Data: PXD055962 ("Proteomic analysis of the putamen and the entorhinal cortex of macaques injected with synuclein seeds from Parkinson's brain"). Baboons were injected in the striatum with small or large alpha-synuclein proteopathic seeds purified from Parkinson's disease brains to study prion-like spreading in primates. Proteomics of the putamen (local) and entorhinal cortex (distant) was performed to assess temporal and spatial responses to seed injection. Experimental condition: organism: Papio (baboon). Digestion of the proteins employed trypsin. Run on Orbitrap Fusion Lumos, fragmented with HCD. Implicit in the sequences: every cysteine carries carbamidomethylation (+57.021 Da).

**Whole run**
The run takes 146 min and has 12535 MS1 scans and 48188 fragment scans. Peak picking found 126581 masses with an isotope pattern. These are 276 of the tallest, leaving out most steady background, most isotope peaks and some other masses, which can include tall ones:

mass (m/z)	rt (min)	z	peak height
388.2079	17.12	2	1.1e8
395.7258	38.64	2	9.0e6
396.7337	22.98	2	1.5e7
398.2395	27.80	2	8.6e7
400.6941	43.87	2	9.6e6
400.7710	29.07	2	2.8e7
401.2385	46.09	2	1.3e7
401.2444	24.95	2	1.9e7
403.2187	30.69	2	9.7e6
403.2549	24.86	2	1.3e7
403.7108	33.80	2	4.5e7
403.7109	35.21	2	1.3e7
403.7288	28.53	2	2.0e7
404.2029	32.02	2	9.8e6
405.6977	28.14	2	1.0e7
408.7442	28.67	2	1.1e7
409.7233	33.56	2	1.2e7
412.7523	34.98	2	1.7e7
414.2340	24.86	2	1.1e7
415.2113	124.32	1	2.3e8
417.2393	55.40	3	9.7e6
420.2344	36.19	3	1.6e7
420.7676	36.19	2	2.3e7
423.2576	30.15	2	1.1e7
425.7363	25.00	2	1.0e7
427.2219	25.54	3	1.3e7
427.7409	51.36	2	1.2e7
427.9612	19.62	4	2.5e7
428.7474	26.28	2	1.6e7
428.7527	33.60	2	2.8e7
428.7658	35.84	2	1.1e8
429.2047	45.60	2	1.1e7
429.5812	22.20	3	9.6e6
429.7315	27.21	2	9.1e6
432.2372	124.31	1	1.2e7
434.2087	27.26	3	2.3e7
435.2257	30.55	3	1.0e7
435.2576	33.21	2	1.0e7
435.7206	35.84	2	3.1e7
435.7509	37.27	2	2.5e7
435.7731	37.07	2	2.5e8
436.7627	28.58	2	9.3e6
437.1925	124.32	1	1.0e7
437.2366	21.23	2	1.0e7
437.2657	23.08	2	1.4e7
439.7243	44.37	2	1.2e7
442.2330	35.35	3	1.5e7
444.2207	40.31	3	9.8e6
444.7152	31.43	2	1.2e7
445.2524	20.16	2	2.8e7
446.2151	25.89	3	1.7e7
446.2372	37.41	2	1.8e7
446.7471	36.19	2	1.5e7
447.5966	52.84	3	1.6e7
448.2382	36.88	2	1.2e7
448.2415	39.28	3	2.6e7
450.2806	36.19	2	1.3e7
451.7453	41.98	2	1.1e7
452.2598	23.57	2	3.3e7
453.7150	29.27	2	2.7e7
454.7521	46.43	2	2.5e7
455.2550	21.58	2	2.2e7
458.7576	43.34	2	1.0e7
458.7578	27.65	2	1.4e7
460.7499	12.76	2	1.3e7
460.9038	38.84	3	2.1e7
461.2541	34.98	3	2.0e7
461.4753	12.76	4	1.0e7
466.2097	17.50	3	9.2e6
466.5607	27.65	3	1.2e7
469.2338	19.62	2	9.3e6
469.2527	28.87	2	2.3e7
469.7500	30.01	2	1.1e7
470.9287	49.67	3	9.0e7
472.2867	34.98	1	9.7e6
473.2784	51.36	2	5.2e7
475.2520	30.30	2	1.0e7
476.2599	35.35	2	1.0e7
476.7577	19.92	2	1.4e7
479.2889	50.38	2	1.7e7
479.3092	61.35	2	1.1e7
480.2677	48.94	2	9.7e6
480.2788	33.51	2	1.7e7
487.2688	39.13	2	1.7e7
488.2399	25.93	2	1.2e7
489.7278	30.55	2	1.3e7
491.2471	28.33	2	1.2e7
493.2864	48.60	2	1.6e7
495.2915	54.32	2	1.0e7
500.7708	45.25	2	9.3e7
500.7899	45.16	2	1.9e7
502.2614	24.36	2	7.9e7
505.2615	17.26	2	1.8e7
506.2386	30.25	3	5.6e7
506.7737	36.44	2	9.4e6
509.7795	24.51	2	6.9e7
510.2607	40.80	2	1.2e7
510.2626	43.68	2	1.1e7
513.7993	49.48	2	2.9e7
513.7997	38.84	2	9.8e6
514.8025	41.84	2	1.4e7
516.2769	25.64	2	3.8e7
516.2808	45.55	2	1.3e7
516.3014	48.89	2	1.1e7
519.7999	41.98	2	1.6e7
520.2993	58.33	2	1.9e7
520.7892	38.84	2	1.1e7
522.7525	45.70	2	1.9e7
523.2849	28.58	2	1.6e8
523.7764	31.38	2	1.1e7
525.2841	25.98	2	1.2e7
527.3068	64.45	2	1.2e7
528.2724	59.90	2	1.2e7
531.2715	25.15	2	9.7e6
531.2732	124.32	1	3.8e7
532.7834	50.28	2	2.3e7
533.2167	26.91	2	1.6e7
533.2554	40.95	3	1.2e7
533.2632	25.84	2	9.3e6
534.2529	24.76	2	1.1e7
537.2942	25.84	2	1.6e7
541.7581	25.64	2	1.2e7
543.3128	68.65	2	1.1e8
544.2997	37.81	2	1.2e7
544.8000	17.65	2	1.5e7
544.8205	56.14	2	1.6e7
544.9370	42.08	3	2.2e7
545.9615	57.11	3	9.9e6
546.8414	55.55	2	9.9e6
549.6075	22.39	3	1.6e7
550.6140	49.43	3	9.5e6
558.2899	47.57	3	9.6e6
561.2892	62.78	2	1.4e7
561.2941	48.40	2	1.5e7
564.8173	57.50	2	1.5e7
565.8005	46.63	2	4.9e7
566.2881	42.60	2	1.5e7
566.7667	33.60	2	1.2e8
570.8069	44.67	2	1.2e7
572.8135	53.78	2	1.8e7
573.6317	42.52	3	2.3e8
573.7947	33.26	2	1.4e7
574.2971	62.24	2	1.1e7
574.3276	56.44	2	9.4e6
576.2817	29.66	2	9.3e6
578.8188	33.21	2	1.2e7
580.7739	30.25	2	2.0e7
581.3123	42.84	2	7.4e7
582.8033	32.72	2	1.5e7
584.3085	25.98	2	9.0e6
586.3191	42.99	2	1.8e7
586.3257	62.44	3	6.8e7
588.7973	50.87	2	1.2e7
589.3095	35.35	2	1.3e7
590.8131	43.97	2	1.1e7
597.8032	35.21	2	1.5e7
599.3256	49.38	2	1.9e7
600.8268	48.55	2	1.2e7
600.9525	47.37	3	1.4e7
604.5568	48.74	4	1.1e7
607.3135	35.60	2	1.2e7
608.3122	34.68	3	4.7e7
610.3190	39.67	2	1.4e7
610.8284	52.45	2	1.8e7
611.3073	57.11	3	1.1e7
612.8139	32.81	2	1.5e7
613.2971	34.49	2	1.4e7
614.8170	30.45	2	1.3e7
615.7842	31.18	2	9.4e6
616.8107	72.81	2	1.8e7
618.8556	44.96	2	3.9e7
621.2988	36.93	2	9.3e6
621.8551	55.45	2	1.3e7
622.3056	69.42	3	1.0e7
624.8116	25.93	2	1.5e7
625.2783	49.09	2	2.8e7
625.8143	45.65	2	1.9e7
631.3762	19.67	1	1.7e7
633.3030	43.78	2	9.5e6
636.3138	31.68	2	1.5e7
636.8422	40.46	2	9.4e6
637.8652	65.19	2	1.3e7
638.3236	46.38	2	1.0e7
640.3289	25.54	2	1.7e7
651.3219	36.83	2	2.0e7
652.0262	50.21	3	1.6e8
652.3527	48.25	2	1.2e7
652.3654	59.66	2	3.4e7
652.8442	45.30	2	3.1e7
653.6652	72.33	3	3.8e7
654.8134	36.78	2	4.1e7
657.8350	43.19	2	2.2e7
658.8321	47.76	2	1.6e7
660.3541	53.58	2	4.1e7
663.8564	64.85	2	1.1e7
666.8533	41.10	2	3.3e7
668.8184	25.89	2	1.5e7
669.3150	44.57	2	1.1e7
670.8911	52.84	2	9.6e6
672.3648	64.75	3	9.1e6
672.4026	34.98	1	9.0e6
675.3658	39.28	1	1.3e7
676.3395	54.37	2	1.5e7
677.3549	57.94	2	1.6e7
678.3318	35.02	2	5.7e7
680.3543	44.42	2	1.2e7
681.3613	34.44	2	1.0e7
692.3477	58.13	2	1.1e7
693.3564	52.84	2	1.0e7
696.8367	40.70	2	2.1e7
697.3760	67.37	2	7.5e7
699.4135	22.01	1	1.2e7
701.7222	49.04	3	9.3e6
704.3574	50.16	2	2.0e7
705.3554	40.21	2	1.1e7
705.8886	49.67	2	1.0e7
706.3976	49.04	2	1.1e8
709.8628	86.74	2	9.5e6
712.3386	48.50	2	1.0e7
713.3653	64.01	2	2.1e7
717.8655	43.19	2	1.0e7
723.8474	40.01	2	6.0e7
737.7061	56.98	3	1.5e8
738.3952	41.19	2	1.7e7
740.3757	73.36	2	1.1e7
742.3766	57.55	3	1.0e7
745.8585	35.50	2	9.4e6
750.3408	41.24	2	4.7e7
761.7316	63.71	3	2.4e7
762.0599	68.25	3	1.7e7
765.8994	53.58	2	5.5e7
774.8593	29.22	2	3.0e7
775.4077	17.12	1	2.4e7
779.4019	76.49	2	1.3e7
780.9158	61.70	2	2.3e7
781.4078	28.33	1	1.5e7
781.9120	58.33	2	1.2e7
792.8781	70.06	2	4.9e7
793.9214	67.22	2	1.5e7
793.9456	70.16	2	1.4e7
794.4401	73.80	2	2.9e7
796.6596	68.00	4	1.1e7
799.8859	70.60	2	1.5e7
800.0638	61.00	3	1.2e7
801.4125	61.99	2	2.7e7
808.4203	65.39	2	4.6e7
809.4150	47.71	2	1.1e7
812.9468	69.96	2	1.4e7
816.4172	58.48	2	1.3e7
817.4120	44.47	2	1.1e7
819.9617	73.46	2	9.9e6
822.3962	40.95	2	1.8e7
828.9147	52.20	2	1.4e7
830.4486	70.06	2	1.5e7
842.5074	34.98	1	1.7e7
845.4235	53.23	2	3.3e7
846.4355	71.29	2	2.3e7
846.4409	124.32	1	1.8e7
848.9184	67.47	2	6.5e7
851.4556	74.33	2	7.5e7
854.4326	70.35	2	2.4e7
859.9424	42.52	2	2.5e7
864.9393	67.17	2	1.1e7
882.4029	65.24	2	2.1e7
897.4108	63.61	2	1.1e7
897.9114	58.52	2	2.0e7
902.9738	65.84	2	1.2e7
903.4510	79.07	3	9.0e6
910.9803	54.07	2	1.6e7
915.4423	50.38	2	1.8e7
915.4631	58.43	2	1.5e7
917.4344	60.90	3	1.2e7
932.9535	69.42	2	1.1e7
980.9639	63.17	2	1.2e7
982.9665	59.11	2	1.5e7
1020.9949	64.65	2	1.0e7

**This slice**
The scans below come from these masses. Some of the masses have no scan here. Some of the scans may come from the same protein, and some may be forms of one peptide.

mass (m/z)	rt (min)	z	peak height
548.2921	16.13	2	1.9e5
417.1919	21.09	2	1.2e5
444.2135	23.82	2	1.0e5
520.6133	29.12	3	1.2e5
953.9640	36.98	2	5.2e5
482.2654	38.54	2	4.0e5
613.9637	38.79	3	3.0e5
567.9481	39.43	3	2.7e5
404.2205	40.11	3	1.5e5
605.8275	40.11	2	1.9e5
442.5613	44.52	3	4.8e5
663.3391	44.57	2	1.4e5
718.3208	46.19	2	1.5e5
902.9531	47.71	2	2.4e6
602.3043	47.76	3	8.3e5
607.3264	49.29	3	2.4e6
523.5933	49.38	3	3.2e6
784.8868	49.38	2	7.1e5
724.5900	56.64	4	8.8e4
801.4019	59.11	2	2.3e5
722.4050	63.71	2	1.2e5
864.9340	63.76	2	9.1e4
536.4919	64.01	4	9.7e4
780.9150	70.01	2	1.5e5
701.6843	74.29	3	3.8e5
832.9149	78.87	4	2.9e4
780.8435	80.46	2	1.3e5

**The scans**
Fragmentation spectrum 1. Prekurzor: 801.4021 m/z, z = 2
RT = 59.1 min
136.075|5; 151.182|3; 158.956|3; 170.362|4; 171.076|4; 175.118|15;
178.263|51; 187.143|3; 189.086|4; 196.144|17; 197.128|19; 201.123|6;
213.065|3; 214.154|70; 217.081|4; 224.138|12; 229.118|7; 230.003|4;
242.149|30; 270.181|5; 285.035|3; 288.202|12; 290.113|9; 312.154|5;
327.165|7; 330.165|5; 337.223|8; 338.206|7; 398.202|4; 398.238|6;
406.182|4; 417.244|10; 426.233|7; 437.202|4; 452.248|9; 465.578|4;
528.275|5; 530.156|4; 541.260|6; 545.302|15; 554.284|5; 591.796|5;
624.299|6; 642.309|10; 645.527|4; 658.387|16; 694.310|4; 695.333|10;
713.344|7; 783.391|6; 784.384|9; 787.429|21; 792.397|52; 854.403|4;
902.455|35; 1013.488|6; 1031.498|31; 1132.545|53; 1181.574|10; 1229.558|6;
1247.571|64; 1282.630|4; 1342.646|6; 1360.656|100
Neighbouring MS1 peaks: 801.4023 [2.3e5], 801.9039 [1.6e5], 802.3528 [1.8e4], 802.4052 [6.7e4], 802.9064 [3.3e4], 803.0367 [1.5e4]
Putative IDs:
1. QILDTEDELQELR | 99%
Peak assignments: y1 175.118, DT-CO internal 189.086, LD-CO internal 201.123, a2 214.154, DT internal 217.081, b2-H2O 224.138, LD internal 229.118, b2 242.149, y2 288.202, LDT-H2O internal 312.154, LDT internal 330.165, b3-H2O 337.223, b3-NH3 338.206, y3 417.244, b4-H2O 452.248, y4-NH3 528.275, y4 545.302, b5-NH3 554.284, y5 658.387, y6 787.429, precursor-H2O²⁺ 792.397, y7 902.455, y8-H2O 1013.488, y8 1031.498, y9 1132.545, y10-H2O 1229.558, y10 1247.571, y11-H2O 1342.646, y11 1360.656

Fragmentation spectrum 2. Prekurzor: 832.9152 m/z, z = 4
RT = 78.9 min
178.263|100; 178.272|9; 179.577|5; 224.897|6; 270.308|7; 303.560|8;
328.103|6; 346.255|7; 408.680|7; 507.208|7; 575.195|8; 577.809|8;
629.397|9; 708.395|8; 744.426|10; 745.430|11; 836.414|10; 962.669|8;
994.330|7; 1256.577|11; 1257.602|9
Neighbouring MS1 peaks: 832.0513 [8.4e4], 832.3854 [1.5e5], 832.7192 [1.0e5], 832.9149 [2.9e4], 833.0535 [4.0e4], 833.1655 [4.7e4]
Putative IDs:
1. KKEPVEDDESVPENVLNFDDLTADALANLK | 60%
Peak assignments: y6 629.397, y7 744.426, b11 1256.577, b22²⁺ 1257.602

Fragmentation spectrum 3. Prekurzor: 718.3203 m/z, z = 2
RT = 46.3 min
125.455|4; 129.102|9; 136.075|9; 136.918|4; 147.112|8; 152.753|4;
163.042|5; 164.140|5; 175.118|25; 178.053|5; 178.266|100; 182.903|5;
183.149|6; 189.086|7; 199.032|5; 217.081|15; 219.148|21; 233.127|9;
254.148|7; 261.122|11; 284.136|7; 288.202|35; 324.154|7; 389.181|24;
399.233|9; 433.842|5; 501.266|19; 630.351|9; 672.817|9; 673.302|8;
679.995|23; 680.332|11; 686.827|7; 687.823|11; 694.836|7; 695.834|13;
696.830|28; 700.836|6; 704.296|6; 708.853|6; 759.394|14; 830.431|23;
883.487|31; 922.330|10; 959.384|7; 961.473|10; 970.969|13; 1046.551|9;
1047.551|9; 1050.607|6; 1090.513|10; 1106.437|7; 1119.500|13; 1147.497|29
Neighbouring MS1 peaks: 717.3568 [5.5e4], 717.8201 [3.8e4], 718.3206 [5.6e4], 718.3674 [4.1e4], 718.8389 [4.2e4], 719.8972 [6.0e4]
Putative IDs:
1. SEEEMAEEAAALR | 99%
Peak assignments: y1 175.118, a2 189.086, b2 217.081, y2 288.202, y6 630.351, y7 759.394, y8 830.431, y9 961.473, y10 1090.513

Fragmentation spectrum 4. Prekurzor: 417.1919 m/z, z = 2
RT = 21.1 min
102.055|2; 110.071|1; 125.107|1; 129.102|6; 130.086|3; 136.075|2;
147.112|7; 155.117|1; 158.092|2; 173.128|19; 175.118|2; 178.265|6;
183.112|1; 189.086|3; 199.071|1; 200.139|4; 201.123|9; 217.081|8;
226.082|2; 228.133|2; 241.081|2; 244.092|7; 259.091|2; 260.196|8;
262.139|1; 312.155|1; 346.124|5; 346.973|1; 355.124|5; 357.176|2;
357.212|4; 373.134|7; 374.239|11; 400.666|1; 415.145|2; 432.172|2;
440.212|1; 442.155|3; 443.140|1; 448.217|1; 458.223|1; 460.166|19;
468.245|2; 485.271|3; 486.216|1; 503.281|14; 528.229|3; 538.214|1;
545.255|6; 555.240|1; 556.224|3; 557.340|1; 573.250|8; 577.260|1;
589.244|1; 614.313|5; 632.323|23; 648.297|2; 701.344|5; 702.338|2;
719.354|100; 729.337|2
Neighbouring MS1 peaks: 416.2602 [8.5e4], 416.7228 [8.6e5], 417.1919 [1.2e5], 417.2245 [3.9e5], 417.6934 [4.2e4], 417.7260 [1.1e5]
Putative IDs:
1. NAAEWDK | 90%
Peak assignments: imm. E 102.055, y1-H2O 129.102, y1-NH3 130.086, y1 147.112, a2 158.092, y2 262.139, y3 448.217, y4 577.260, y5 648.297

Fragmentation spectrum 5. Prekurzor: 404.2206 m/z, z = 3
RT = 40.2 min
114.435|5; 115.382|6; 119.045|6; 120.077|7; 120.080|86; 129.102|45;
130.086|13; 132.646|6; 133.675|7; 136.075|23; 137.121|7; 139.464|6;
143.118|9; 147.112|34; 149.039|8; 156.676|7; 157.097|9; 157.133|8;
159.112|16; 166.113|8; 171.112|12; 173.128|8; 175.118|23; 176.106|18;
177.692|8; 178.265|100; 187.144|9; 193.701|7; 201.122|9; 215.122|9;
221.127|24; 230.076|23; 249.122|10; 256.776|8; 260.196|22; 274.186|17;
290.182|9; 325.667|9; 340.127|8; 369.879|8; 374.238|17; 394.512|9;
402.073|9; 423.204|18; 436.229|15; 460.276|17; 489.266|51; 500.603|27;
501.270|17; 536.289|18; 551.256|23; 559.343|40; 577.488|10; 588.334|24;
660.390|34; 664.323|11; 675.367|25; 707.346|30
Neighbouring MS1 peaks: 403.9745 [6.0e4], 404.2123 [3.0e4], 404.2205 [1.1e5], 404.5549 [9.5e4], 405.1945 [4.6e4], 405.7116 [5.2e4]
Putative IDs:
1. KYMLSVDNLK | 99%
Peak assignments: y1-H2O 129.102, y1-NH3 130.086, imm. Y 136.075, y1 147.112, y2 260.196, y3 374.238, b3 423.204, y4 489.266, b4 536.289, y5 588.334, y6 675.367

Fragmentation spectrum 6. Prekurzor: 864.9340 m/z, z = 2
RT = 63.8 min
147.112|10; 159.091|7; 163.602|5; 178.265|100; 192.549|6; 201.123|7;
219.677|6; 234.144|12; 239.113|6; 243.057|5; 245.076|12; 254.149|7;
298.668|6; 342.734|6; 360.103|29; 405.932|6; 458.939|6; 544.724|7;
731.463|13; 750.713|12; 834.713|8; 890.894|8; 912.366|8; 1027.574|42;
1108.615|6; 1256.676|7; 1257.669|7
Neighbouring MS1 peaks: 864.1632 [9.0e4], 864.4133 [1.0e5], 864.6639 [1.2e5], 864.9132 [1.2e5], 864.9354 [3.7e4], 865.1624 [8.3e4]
Putative IDs:
1. DEDITQPQSILAAAEK | 90%
Peak assignments: y1 147.112, b2 245.076, b3 360.103, y10 1027.574, y12 1256.676, y12 13C 1257.669

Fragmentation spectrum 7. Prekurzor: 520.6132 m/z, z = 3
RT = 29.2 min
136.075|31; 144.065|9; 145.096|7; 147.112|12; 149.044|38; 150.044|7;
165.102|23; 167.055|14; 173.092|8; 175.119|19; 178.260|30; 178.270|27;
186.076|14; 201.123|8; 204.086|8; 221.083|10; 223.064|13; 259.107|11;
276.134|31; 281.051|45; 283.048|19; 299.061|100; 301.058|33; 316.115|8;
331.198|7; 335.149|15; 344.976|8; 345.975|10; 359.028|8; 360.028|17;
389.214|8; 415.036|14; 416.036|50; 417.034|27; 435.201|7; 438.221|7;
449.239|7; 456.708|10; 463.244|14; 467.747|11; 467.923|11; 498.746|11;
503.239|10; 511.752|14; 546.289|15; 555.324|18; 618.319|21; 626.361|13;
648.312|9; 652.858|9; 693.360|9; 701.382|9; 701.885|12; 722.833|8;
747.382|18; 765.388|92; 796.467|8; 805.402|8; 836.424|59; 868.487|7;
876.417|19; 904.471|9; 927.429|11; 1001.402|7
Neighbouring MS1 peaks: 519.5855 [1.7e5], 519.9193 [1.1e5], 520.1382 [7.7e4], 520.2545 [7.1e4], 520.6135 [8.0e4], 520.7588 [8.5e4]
Putative IDs:
1. GTPSSLLVSTAPHHR | 90%
Peak assignments: y1 175.119, y3 449.239, y13³⁺ 467.923, y4 546.289, y12²⁺ 652.858, b14²⁺ 693.360, y13²⁺ 701.382, y13²⁺ 13C 701.885, y7 805.402, y8 904.471

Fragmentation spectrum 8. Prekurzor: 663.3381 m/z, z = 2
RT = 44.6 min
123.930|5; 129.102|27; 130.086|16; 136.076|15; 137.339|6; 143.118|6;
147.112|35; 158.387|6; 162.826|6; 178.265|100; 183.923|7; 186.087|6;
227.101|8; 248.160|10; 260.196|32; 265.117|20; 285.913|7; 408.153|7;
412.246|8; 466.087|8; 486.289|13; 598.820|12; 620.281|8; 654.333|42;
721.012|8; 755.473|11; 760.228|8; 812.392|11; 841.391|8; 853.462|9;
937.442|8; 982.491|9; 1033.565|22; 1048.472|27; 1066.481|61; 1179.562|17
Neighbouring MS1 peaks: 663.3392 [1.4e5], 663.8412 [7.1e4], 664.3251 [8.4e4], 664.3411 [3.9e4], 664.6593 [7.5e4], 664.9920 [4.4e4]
Putative IDs:
1. EYYDRLPELK | 99%
Peak assignments: y1-H2O 129.102, y1-NH3 130.086, imm. Y 136.076, y1 147.112, PE internal 227.101, y2 260.196, a2 265.117, y4 486.289, y9²⁺ 598.820, precursor-H2O²⁺ 654.333, y6 755.473, b7 937.442, y8 1033.565, b8-H2O 1048.472, b8 1066.481, b9 1179.562

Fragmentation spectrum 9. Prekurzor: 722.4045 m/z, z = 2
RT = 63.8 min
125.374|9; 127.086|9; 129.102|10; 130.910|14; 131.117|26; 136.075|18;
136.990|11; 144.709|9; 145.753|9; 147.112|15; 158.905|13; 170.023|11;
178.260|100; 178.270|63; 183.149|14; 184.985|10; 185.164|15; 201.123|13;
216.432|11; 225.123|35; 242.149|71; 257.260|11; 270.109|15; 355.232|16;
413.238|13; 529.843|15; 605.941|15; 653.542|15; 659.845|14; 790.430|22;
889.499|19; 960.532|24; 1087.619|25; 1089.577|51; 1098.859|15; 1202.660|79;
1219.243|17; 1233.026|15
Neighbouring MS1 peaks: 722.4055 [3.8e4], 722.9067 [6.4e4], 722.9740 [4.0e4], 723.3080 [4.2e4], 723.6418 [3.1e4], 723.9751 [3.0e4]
Putative IDs:
1. LQLEAVNITDLSK | 99%
Peak assignments: y1-H2O 129.102, y1 147.112, b2-NH3 225.123, b2 242.149, b3 355.232, LEAV internal 413.238, y7 790.430, y8 889.499, y9 960.532, y10 1089.577, y11 1202.660

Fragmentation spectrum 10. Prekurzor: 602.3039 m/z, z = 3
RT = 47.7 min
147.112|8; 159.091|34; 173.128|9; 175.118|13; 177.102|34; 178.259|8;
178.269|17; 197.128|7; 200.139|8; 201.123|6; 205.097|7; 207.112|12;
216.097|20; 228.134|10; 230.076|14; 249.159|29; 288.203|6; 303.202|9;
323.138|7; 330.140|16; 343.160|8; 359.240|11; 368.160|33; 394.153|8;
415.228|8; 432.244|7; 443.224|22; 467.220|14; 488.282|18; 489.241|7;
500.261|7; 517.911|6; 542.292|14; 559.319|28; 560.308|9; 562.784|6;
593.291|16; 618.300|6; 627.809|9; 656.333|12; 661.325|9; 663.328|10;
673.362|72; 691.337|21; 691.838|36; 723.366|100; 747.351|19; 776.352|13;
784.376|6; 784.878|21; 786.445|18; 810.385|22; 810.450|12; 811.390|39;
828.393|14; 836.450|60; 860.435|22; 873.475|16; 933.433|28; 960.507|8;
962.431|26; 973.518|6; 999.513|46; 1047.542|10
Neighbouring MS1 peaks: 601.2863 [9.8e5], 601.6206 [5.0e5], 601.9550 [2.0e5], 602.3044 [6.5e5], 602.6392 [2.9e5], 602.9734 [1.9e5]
Putative IDs:
1. SQNIVTDSSSLNAEAIR | 99%
Peak assignments: y1 175.118, b2 216.097, y2 288.203, b3 330.140, y3 359.240, a4 415.228, b4 443.224, y4 488.282, b5 542.292, y5 559.319, y6-NH3 656.333, y6 673.362, y7 786.445, y8 873.475, y9 960.507, y10 1047.542

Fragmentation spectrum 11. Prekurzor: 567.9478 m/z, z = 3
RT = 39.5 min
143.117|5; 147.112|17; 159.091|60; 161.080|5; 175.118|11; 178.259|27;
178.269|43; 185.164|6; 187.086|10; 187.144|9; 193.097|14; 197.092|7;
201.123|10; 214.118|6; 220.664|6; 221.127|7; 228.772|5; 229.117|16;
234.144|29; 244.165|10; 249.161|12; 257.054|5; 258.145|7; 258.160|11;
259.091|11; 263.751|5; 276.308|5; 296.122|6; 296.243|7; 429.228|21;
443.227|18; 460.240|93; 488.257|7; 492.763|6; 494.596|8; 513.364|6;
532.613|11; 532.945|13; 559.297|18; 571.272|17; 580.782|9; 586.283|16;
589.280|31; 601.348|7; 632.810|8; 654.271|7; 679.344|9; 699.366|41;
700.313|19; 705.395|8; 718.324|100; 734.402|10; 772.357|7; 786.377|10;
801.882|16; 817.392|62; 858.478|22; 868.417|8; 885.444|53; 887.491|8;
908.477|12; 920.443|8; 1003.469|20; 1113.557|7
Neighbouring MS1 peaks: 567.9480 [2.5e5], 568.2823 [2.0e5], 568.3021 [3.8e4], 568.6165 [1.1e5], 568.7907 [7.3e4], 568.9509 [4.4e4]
Putative IDs:
1. VNEKDIWVEEPESK | 99%
Peak assignments: y1 147.112, imm. W 159.091, b2-NH3 197.092, DI-CO internal 201.123, b2 214.118, DI internal 229.117, y2 234.144, EK internal 258.145, EE internal 259.091, b7²⁺ 443.227, y4 460.240, b8²⁺ 492.763, y5-H2O 571.272, b5 586.283, y5 589.280, b6 699.366, y6-H2O 700.313, y6 718.324, y13²⁺ 801.882, y7 817.392, b7-NH3 868.417, b7 885.444, y8 1003.469, b9 1113.557

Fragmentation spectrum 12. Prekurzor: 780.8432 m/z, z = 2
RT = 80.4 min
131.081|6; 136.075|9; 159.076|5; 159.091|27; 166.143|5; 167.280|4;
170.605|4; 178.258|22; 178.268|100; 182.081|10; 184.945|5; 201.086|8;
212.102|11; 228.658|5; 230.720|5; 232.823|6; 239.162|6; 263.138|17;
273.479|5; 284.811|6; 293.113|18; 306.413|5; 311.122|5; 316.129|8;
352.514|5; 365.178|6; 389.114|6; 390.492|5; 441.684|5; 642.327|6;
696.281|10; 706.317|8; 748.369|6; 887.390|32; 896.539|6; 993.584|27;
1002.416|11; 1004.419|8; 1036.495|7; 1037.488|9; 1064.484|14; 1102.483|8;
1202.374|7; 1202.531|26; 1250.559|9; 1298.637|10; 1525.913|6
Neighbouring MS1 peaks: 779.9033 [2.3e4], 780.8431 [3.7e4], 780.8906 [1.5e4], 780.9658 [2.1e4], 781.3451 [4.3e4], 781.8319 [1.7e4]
Putative IDs:
1. ASAETVDPASLWEY with a sodium ion in place of a proton (+21.982 Da) (unlocalised) | 90%
Peak assignments: a2 131.081, imm. Y 136.075, b2 159.076, imm. W 159.091, y1 182.081, b3-H2O 212.102, y2-H2O 293.113, y2 311.122, b7 696.281, y8 1002.416, a11 1036.495, b11 1064.484, y10 1202.531, b12 1250.559

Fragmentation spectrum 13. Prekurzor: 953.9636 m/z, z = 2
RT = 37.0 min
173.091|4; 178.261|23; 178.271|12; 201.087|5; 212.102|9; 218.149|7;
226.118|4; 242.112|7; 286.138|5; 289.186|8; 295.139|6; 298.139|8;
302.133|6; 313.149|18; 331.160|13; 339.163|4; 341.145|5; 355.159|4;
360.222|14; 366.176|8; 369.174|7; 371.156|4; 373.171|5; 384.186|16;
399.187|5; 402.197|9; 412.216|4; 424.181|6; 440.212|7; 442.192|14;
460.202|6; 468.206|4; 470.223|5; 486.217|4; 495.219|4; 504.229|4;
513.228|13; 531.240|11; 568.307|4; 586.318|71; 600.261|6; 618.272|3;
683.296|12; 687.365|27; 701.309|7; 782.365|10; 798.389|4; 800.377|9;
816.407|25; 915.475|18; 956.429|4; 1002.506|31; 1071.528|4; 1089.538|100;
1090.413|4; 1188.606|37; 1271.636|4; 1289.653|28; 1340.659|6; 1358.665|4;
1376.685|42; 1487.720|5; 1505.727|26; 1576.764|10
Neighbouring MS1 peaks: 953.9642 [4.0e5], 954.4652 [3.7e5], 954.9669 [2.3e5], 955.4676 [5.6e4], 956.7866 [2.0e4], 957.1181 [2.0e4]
Putative IDs:
1. ASATAESTVSSVETPEAAAK | 99%
Peak assignments: AT internal 173.091, AE internal 201.087, b3-H2O 212.102, y2 218.149, y3 289.186, PEA internal 298.139, TAE internal 302.133, b4-H2O 313.149, b4 331.160, y4 360.222, PEAA internal 369.174, ATAE internal 373.171, b5-H2O 384.186, TPEA internal 399.187, b5 402.197, PEAAA internal 440.212, b6-H2O 513.228, b6 531.240, y6-H2O 568.307, y6 586.318, b7-H2O 600.261, b7 618.272, y7 687.365, b8-H2O 701.309, y8-H2O 798.389, b9-H2O 800.377, y8 816.407, y9 915.475, y10 1002.506, y11-H2O 1071.528, y11 1089.538, y12 1188.606, y13-H2O 1271.636, y13 1289.653, y14-H2O 1358.665, y14 1376.685, y15-H2O 1487.720, y15 1505.727, y16 1576.764

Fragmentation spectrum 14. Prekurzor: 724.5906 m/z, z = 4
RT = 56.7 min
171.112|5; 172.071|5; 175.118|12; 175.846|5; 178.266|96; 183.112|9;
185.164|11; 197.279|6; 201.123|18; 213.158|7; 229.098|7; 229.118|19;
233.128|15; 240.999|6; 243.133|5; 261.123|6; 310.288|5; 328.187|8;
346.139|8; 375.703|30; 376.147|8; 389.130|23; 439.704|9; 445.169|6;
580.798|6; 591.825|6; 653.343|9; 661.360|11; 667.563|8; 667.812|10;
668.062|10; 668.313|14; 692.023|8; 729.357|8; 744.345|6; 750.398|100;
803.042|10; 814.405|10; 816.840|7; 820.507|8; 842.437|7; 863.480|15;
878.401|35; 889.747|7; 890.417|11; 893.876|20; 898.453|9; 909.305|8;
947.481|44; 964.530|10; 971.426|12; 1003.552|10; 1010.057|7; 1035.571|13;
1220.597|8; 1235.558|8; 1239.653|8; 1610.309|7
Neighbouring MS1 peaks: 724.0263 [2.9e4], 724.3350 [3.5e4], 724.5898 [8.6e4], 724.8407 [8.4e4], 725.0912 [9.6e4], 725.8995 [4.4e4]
Putative IDs:
1. LDPYDSSEDDKEYVGFATLPNQVHR | 90%
Peak assignments: y1 175.118, a2 201.123, b2 229.118, y6²⁺ 375.703, DPY internal 376.147, y10²⁺ 591.825, y5 653.343, y12-NH3²⁺ 661.360, y23⁴⁺ 667.563, y23⁴⁺ 13C 667.812, y23⁴⁺ 13C2 668.062, y23⁴⁺ 13C3 668.313, y6 750.398, y21³⁺ 803.042, y7 863.480, y23³⁺ 889.747, y8 964.530, y9 1035.571, y11 1239.653

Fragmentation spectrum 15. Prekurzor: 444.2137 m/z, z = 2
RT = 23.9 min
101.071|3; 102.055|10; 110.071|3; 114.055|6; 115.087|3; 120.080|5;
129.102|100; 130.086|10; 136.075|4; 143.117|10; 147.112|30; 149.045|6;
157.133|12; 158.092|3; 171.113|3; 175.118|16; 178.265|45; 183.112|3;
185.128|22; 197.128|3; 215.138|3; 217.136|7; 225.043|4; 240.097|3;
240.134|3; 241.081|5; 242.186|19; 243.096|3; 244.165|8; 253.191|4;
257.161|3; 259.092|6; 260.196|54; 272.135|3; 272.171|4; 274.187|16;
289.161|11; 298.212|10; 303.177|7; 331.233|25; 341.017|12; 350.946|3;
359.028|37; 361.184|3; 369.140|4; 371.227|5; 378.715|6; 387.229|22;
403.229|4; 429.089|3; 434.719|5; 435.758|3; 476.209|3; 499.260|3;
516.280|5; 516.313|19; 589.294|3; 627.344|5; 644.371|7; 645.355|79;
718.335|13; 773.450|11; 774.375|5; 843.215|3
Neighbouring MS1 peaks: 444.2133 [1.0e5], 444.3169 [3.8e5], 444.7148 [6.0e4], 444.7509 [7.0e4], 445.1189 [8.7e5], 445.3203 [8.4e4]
Putative IDs:
1. (ac)-AEEQVNR | 75%
Peak assignments: imm. Q 101.071, imm. E 102.055, b1 114.055, y1-NH3 158.092, y1 175.118, b2 243.096, y2-NH3 272.135, y2 289.161, y4-NH3 499.260, y6 774.375

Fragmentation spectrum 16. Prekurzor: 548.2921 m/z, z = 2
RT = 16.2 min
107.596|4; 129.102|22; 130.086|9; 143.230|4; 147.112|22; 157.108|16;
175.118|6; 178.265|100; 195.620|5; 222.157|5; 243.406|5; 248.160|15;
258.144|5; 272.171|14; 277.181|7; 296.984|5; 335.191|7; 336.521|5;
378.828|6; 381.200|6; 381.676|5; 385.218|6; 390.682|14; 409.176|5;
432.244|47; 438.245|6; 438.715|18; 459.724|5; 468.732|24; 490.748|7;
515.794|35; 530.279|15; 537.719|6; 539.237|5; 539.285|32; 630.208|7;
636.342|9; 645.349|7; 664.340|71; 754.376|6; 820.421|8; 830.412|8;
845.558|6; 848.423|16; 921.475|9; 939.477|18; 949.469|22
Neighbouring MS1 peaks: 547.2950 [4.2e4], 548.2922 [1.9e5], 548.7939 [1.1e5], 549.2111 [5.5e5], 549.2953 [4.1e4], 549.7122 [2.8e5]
Putative IDs:
1. RPPSPEPSTK | 99%
Peak assignments: y1-H2O 129.102, y1-NH3 130.086, y1 147.112, y2 248.160, y3 335.191, b7²⁺ 381.200, y4 432.244, b4 438.245, precursor-H2O²⁺ 539.285, a6 636.342, b6 664.340, b8-H2O 830.412, b8 848.423, a9 921.475, y9 939.477, b9 949.469

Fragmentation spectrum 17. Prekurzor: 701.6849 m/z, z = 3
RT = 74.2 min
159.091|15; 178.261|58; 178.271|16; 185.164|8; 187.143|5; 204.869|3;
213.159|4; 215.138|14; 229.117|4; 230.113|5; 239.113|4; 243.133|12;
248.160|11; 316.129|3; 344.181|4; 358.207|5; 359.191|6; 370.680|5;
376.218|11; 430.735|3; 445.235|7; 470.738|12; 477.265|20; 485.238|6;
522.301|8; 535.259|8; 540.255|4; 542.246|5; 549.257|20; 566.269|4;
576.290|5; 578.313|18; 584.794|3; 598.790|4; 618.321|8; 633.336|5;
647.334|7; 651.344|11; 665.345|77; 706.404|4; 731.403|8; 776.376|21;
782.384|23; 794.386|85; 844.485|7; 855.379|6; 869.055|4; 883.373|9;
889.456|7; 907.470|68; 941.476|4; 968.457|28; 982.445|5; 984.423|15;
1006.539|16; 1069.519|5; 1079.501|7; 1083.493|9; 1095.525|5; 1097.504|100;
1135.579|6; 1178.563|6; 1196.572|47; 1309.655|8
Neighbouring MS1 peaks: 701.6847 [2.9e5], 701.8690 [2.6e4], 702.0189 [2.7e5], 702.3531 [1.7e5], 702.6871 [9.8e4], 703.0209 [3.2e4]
Putative IDs:
1. LTGLHEMWEVLESTTQTK | 99%
Peak assignments: imm. W 159.091, VL-CO internal 185.164, a2 187.143, VL internal 213.159, b2 215.138, EV internal 229.117, TQ internal 230.113, LE internal 243.133, y2 248.160, WE internal 316.129, y3-H2O 358.207, y3-NH3 359.191, y3 376.218, y8-H2O²⁺ 445.235, y4 477.265, b5 522.301, b9-H2O²⁺ 540.255, b9²⁺ 549.257, y5 578.313, b10²⁺ 598.790, b6-H2O 633.336, y6-H2O 647.334, b6 651.344, y6 665.345, y7-H2O 776.376, b7 782.384, y7 794.386, y8-H2O 889.456, y8 907.470, b8 968.457, y9 1006.539, b9-H2O 1079.501, b9 1097.504, y10 1135.579, b10-H2O 1178.563, b10 1196.572, b11 1309.655

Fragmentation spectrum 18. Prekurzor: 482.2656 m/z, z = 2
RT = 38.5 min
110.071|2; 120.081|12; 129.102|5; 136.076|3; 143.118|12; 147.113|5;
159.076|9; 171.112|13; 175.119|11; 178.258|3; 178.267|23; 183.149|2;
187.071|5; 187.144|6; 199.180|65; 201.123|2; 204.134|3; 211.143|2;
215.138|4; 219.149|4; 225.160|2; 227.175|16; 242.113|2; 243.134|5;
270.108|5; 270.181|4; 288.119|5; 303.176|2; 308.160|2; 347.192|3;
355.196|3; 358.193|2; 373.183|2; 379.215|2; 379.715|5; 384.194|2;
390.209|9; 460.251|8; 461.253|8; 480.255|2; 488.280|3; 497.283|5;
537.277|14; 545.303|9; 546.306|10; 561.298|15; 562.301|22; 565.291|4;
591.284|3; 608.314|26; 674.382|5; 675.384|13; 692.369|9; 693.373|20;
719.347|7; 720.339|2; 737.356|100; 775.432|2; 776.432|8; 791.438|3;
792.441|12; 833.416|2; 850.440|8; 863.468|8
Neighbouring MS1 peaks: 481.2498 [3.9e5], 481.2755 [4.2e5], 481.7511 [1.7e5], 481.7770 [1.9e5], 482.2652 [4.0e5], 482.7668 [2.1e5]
Putative IDs:
1. LIEAFSQR | 99%
Peak assignments: imm. F 120.081, y1 175.119, a2 199.180, IE-CO internal 215.138, b2 227.175, IE internal 243.134, y2 303.176, y3-NH3 373.183, y3 390.209, y4 537.277, y5-NH3 591.284, y5 608.314, y6-H2O 719.347, y6 737.356, y7-NH3 833.416, y7 850.440
Likely co-fragmented peptide: DATLTGLDR, charge 2, m/z 481.25; its peaks: b2 187.071, b3 288.119, y4 460.251, y5 561.298, y6 674.382, y7 775.432

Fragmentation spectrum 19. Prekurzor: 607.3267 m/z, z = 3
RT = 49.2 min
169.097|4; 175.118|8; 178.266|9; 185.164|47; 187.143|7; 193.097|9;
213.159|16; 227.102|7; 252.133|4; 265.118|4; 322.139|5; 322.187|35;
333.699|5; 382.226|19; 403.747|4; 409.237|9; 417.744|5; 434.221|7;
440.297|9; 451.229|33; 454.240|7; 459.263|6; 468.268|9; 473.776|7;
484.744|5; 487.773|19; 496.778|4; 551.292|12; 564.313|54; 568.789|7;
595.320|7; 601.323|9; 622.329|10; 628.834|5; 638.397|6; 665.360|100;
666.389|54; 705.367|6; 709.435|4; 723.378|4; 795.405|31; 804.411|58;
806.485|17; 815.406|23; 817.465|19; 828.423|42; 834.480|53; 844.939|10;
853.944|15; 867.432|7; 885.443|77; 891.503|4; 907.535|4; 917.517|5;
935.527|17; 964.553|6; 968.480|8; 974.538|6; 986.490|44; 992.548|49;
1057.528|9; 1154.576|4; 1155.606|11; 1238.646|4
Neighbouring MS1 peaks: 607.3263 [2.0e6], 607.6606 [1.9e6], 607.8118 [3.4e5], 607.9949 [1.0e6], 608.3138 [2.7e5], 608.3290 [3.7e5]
Putative IDs:
1. LVARPEPATGYTLEFR | 99%
Peak assignments: PA internal 169.097, y1 175.118, a2 185.164, b2 213.159, PE internal 227.102, YT internal 265.118, TGY internal 322.139, y2 322.187, b6²⁺ 333.699, b7²⁺ 382.226, b8²⁺ 417.744, y7-H2O²⁺ 434.221, b4 440.297, y3 451.229, ARPE internal 454.240, b9-H2O²⁺ 459.263, b9²⁺ 468.268, y8-H2O²⁺ 484.744, b10-H2O²⁺ 487.773, b10²⁺ 496.778, y4 564.313, y10-H2O²⁺ 568.789, precursor-H2O³⁺ 601.323, b12²⁺ 628.834, a6 638.397, y5 665.360, b6 666.389, y14-H2O²⁺ 795.405, y14²⁺ 804.411, a8 806.485, y6 828.423, b8 834.480, y15-H2O²⁺ 844.939, y15²⁺ 853.944, y7-H2O 867.432, y7 885.443, a9 907.535, b9-H2O 917.517, b9 935.527, a10 964.553, y8-H2O 968.480, b10-H2O 974.538, y8 986.490, b10 992.548, y9 1057.528, y10 1154.576, b11 1155.606, b12-H2O 1238.646

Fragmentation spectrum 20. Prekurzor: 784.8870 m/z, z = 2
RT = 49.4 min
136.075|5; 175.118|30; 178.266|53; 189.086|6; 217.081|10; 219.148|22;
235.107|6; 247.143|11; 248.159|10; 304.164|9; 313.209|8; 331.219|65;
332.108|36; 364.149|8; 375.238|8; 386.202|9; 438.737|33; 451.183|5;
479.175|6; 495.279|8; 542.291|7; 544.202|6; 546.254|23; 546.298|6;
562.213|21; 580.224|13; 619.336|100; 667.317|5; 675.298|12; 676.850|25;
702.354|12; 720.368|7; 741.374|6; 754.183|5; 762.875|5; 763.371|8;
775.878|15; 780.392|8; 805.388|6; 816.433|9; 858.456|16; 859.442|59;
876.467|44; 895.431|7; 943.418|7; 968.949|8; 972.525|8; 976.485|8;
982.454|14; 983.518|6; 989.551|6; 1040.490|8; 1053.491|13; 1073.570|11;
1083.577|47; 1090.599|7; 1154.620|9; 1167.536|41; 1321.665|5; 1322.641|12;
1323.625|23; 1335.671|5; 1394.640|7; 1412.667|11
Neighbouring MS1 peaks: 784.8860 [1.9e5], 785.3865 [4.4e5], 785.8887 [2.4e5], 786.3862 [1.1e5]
Putative IDs:
1. SEDFTLPAYVDRR | 99%
Peak assignments: imm. Y 136.075, y1 175.118, a2 189.086, b2 217.081, AY internal 235.107, y2-H2O 313.209, y2 331.219, b3 332.108, DFT internal 364.149, y7²⁺ 438.737, a4 451.183, b4 479.175, y8²⁺ 495.279, PAYVD internal 546.254, b5-H2O 562.213, b5 580.224, y10²⁺ 619.336, b6-H2O 675.298, y11²⁺ 676.850, PAYVDR internal 702.354, y12²⁺ 741.374, precursor-H2O²⁺ 775.878, y7-H2O 858.456, y7-NH3 859.442, y7 876.467, y8-NH3 972.525, y8 989.551, y9-NH3 1073.570, y9 1090.599, y11-NH3 1335.671

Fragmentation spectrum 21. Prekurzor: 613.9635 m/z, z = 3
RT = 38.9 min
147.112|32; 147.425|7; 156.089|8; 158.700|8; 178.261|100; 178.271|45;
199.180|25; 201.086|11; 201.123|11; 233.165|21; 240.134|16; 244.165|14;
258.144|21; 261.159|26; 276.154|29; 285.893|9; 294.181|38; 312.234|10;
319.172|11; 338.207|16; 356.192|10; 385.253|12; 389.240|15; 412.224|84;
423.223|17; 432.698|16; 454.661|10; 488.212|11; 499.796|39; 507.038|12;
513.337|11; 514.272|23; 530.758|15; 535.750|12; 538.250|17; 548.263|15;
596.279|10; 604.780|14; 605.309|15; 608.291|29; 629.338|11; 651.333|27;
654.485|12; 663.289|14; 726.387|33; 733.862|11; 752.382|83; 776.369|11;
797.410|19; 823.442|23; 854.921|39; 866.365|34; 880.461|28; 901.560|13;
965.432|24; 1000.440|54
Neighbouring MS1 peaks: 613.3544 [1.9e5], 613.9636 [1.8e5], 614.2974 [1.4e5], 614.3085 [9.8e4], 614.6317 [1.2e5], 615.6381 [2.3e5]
Putative IDs:
1. MDKNKDDQITLDEFK | 99%
Peak assignments: y1 147.112, y2 294.181, y3 423.223, b8²⁺ 488.212, b9-H2O²⁺ 535.750, y4 538.250, precursor-NH3³⁺ 608.291, y5 651.333, y6 752.382, y13²⁺ 797.410, y14²⁺ 854.921

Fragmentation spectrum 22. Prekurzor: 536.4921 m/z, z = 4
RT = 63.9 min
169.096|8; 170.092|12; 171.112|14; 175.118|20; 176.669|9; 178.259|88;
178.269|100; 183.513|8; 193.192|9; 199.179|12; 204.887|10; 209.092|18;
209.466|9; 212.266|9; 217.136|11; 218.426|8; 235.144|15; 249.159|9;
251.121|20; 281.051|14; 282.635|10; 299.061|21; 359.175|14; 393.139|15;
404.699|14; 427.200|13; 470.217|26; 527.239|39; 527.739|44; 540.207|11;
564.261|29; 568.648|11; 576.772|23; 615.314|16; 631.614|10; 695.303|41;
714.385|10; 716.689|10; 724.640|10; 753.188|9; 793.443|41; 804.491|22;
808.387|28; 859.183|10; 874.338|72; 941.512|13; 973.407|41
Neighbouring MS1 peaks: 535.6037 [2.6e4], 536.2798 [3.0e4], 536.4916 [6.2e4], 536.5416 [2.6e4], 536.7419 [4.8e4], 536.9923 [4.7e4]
Putative IDs:
1. EPDCFKDVVNMLMHHDR | 99%
Peak assignments: y1 175.118, b2-H2O 209.092, y4²⁺ 282.635, NML internal 359.175, y6²⁺ 404.699, y3 427.200, y7²⁺ 470.217, y8²⁺ 527.239, y8²⁺ 13C 527.739, y4 564.261, y9²⁺ 576.772, y5 695.303, y6 808.387, b7-H2O 874.338, b8-H2O 973.407

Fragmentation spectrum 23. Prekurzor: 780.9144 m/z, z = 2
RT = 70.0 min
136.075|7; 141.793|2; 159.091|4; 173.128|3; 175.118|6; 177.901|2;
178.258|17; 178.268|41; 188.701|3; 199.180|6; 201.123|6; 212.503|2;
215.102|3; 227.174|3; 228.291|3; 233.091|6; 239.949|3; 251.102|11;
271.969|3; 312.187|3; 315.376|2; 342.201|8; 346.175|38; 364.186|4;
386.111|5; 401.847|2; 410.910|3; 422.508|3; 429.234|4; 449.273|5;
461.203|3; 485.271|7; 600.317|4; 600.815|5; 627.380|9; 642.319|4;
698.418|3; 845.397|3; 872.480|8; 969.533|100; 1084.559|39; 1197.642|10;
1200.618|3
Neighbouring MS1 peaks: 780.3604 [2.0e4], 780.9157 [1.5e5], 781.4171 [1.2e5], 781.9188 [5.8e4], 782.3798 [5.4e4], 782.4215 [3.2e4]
Putative IDs:
1. YSLIDPSSAPELLR | 99%
Peak assignments: imm. Y 136.075, SL-CO internal 173.128, y1 175.118, LI-CO internal 199.180, SL internal 201.123, LI internal 227.174, b2-H2O 233.091, b2 251.102, LID internal 342.201, b3-H2O 346.175, b3 364.186, SLID internal 429.234, y9²⁺ 485.271, y5 627.380, y6 698.418, b8-H2O 845.397, y8 872.480, y9 969.533, y10 1084.559, y11 1197.642

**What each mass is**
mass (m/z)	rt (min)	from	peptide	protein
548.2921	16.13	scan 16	RPPSPEPSTK	SPTBN1
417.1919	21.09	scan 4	NAAEWDK	MAOA
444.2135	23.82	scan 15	(ac)-AEEQVNR (uncertain)	HINT3, if the peptide is right
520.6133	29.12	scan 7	GTPSSLLVSTAPHHR	SBF1
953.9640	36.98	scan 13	ASATAESTVSSVETPEAAAK	HINT3
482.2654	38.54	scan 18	LIEAFSQR	IQSEC1
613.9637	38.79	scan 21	MDKNKDDQITLDEFK	Visinin-like protein 1 (A0A096N8T0)
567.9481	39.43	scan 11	VNEKDIWVEEPESK	MAOA
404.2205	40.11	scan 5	KYMLSVDNLK	DNM1
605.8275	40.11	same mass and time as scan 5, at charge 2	KYMLSVDNLK	DNM1
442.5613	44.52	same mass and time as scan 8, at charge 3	EYYDRLPELK	PYGB
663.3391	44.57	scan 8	EYYDRLPELK	PYGB
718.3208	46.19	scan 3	SEEEMAEEAAALR	FHIT
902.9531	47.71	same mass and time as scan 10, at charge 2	SQNIVTDSSSLNAEAIR	SPTBN1
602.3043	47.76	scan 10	SQNIVTDSSSLNAEAIR	SPTBN1
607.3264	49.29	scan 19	LVARPEPATGYTLEFR	FSCN1
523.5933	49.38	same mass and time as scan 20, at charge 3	SEDFTLPAYVDRR	Cytochrome c oxidase subunit 4 isoform 1, mitochondrial (A0A8I5NLI3)
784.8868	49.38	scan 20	SEDFTLPAYVDRR	Cytochrome c oxidase subunit 4 isoform 1, mitochondrial (A0A8I5NLI3)
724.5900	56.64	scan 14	LDPYDSSEDDKEYVGFATLPNQVHR	SEPTIN4
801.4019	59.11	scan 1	QILDTEDELQELR	PDE1B
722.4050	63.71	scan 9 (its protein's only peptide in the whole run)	LQLEAVNITDLSK	IL1RN (rests on one peptide)
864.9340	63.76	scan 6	DEDITQPQSILAAAEK	GSTK1
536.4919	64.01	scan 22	EPDCFKDVVNMLMHHDR	PYGB
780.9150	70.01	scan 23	YSLIDPSSAPELLR	CLIP2
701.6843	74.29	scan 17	LTGLHEMWEVLESTTQTK	SPTBN1
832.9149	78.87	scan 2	KKEPVEDDESVPENVLNFDDLTADALANLK (uncertain)	SARS1, if the peptide is right
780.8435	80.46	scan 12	ASAETVDPASLWEY with a sodium ion in place of a proton (+21.982 Da); the site is not settled	FSCN1

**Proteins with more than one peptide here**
- Scans 4 and 11: 2 peptides of Amine oxidase (MAOA, A0A096P0Q6, Papio anubis). These scans cover residues 596-602 and 914-927 of its 976 residues.
- Scans 8 and 22: 2 peptides of Alpha-1,4 glucan phosphorylase (PYGB, A0A096NVV1, Papio anubis). These scans cover residues 731-740 and 755-771 of its 843 residues.
- Scans 10, 16 and 17: 3 peptides of Spectrin beta chain (SPTBN1, A0A096NAR9, Papio anubis). These scans cover residues 1355-1372, 1548-1564 and 2099-2108 of its 2364 residues.
- Scans 12 and 19: 2 peptides of Fascin (FSCN1, A0A8I5NP93, Papio anubis). These scans cover residues 202-217 and 480-493 of its 493 residues.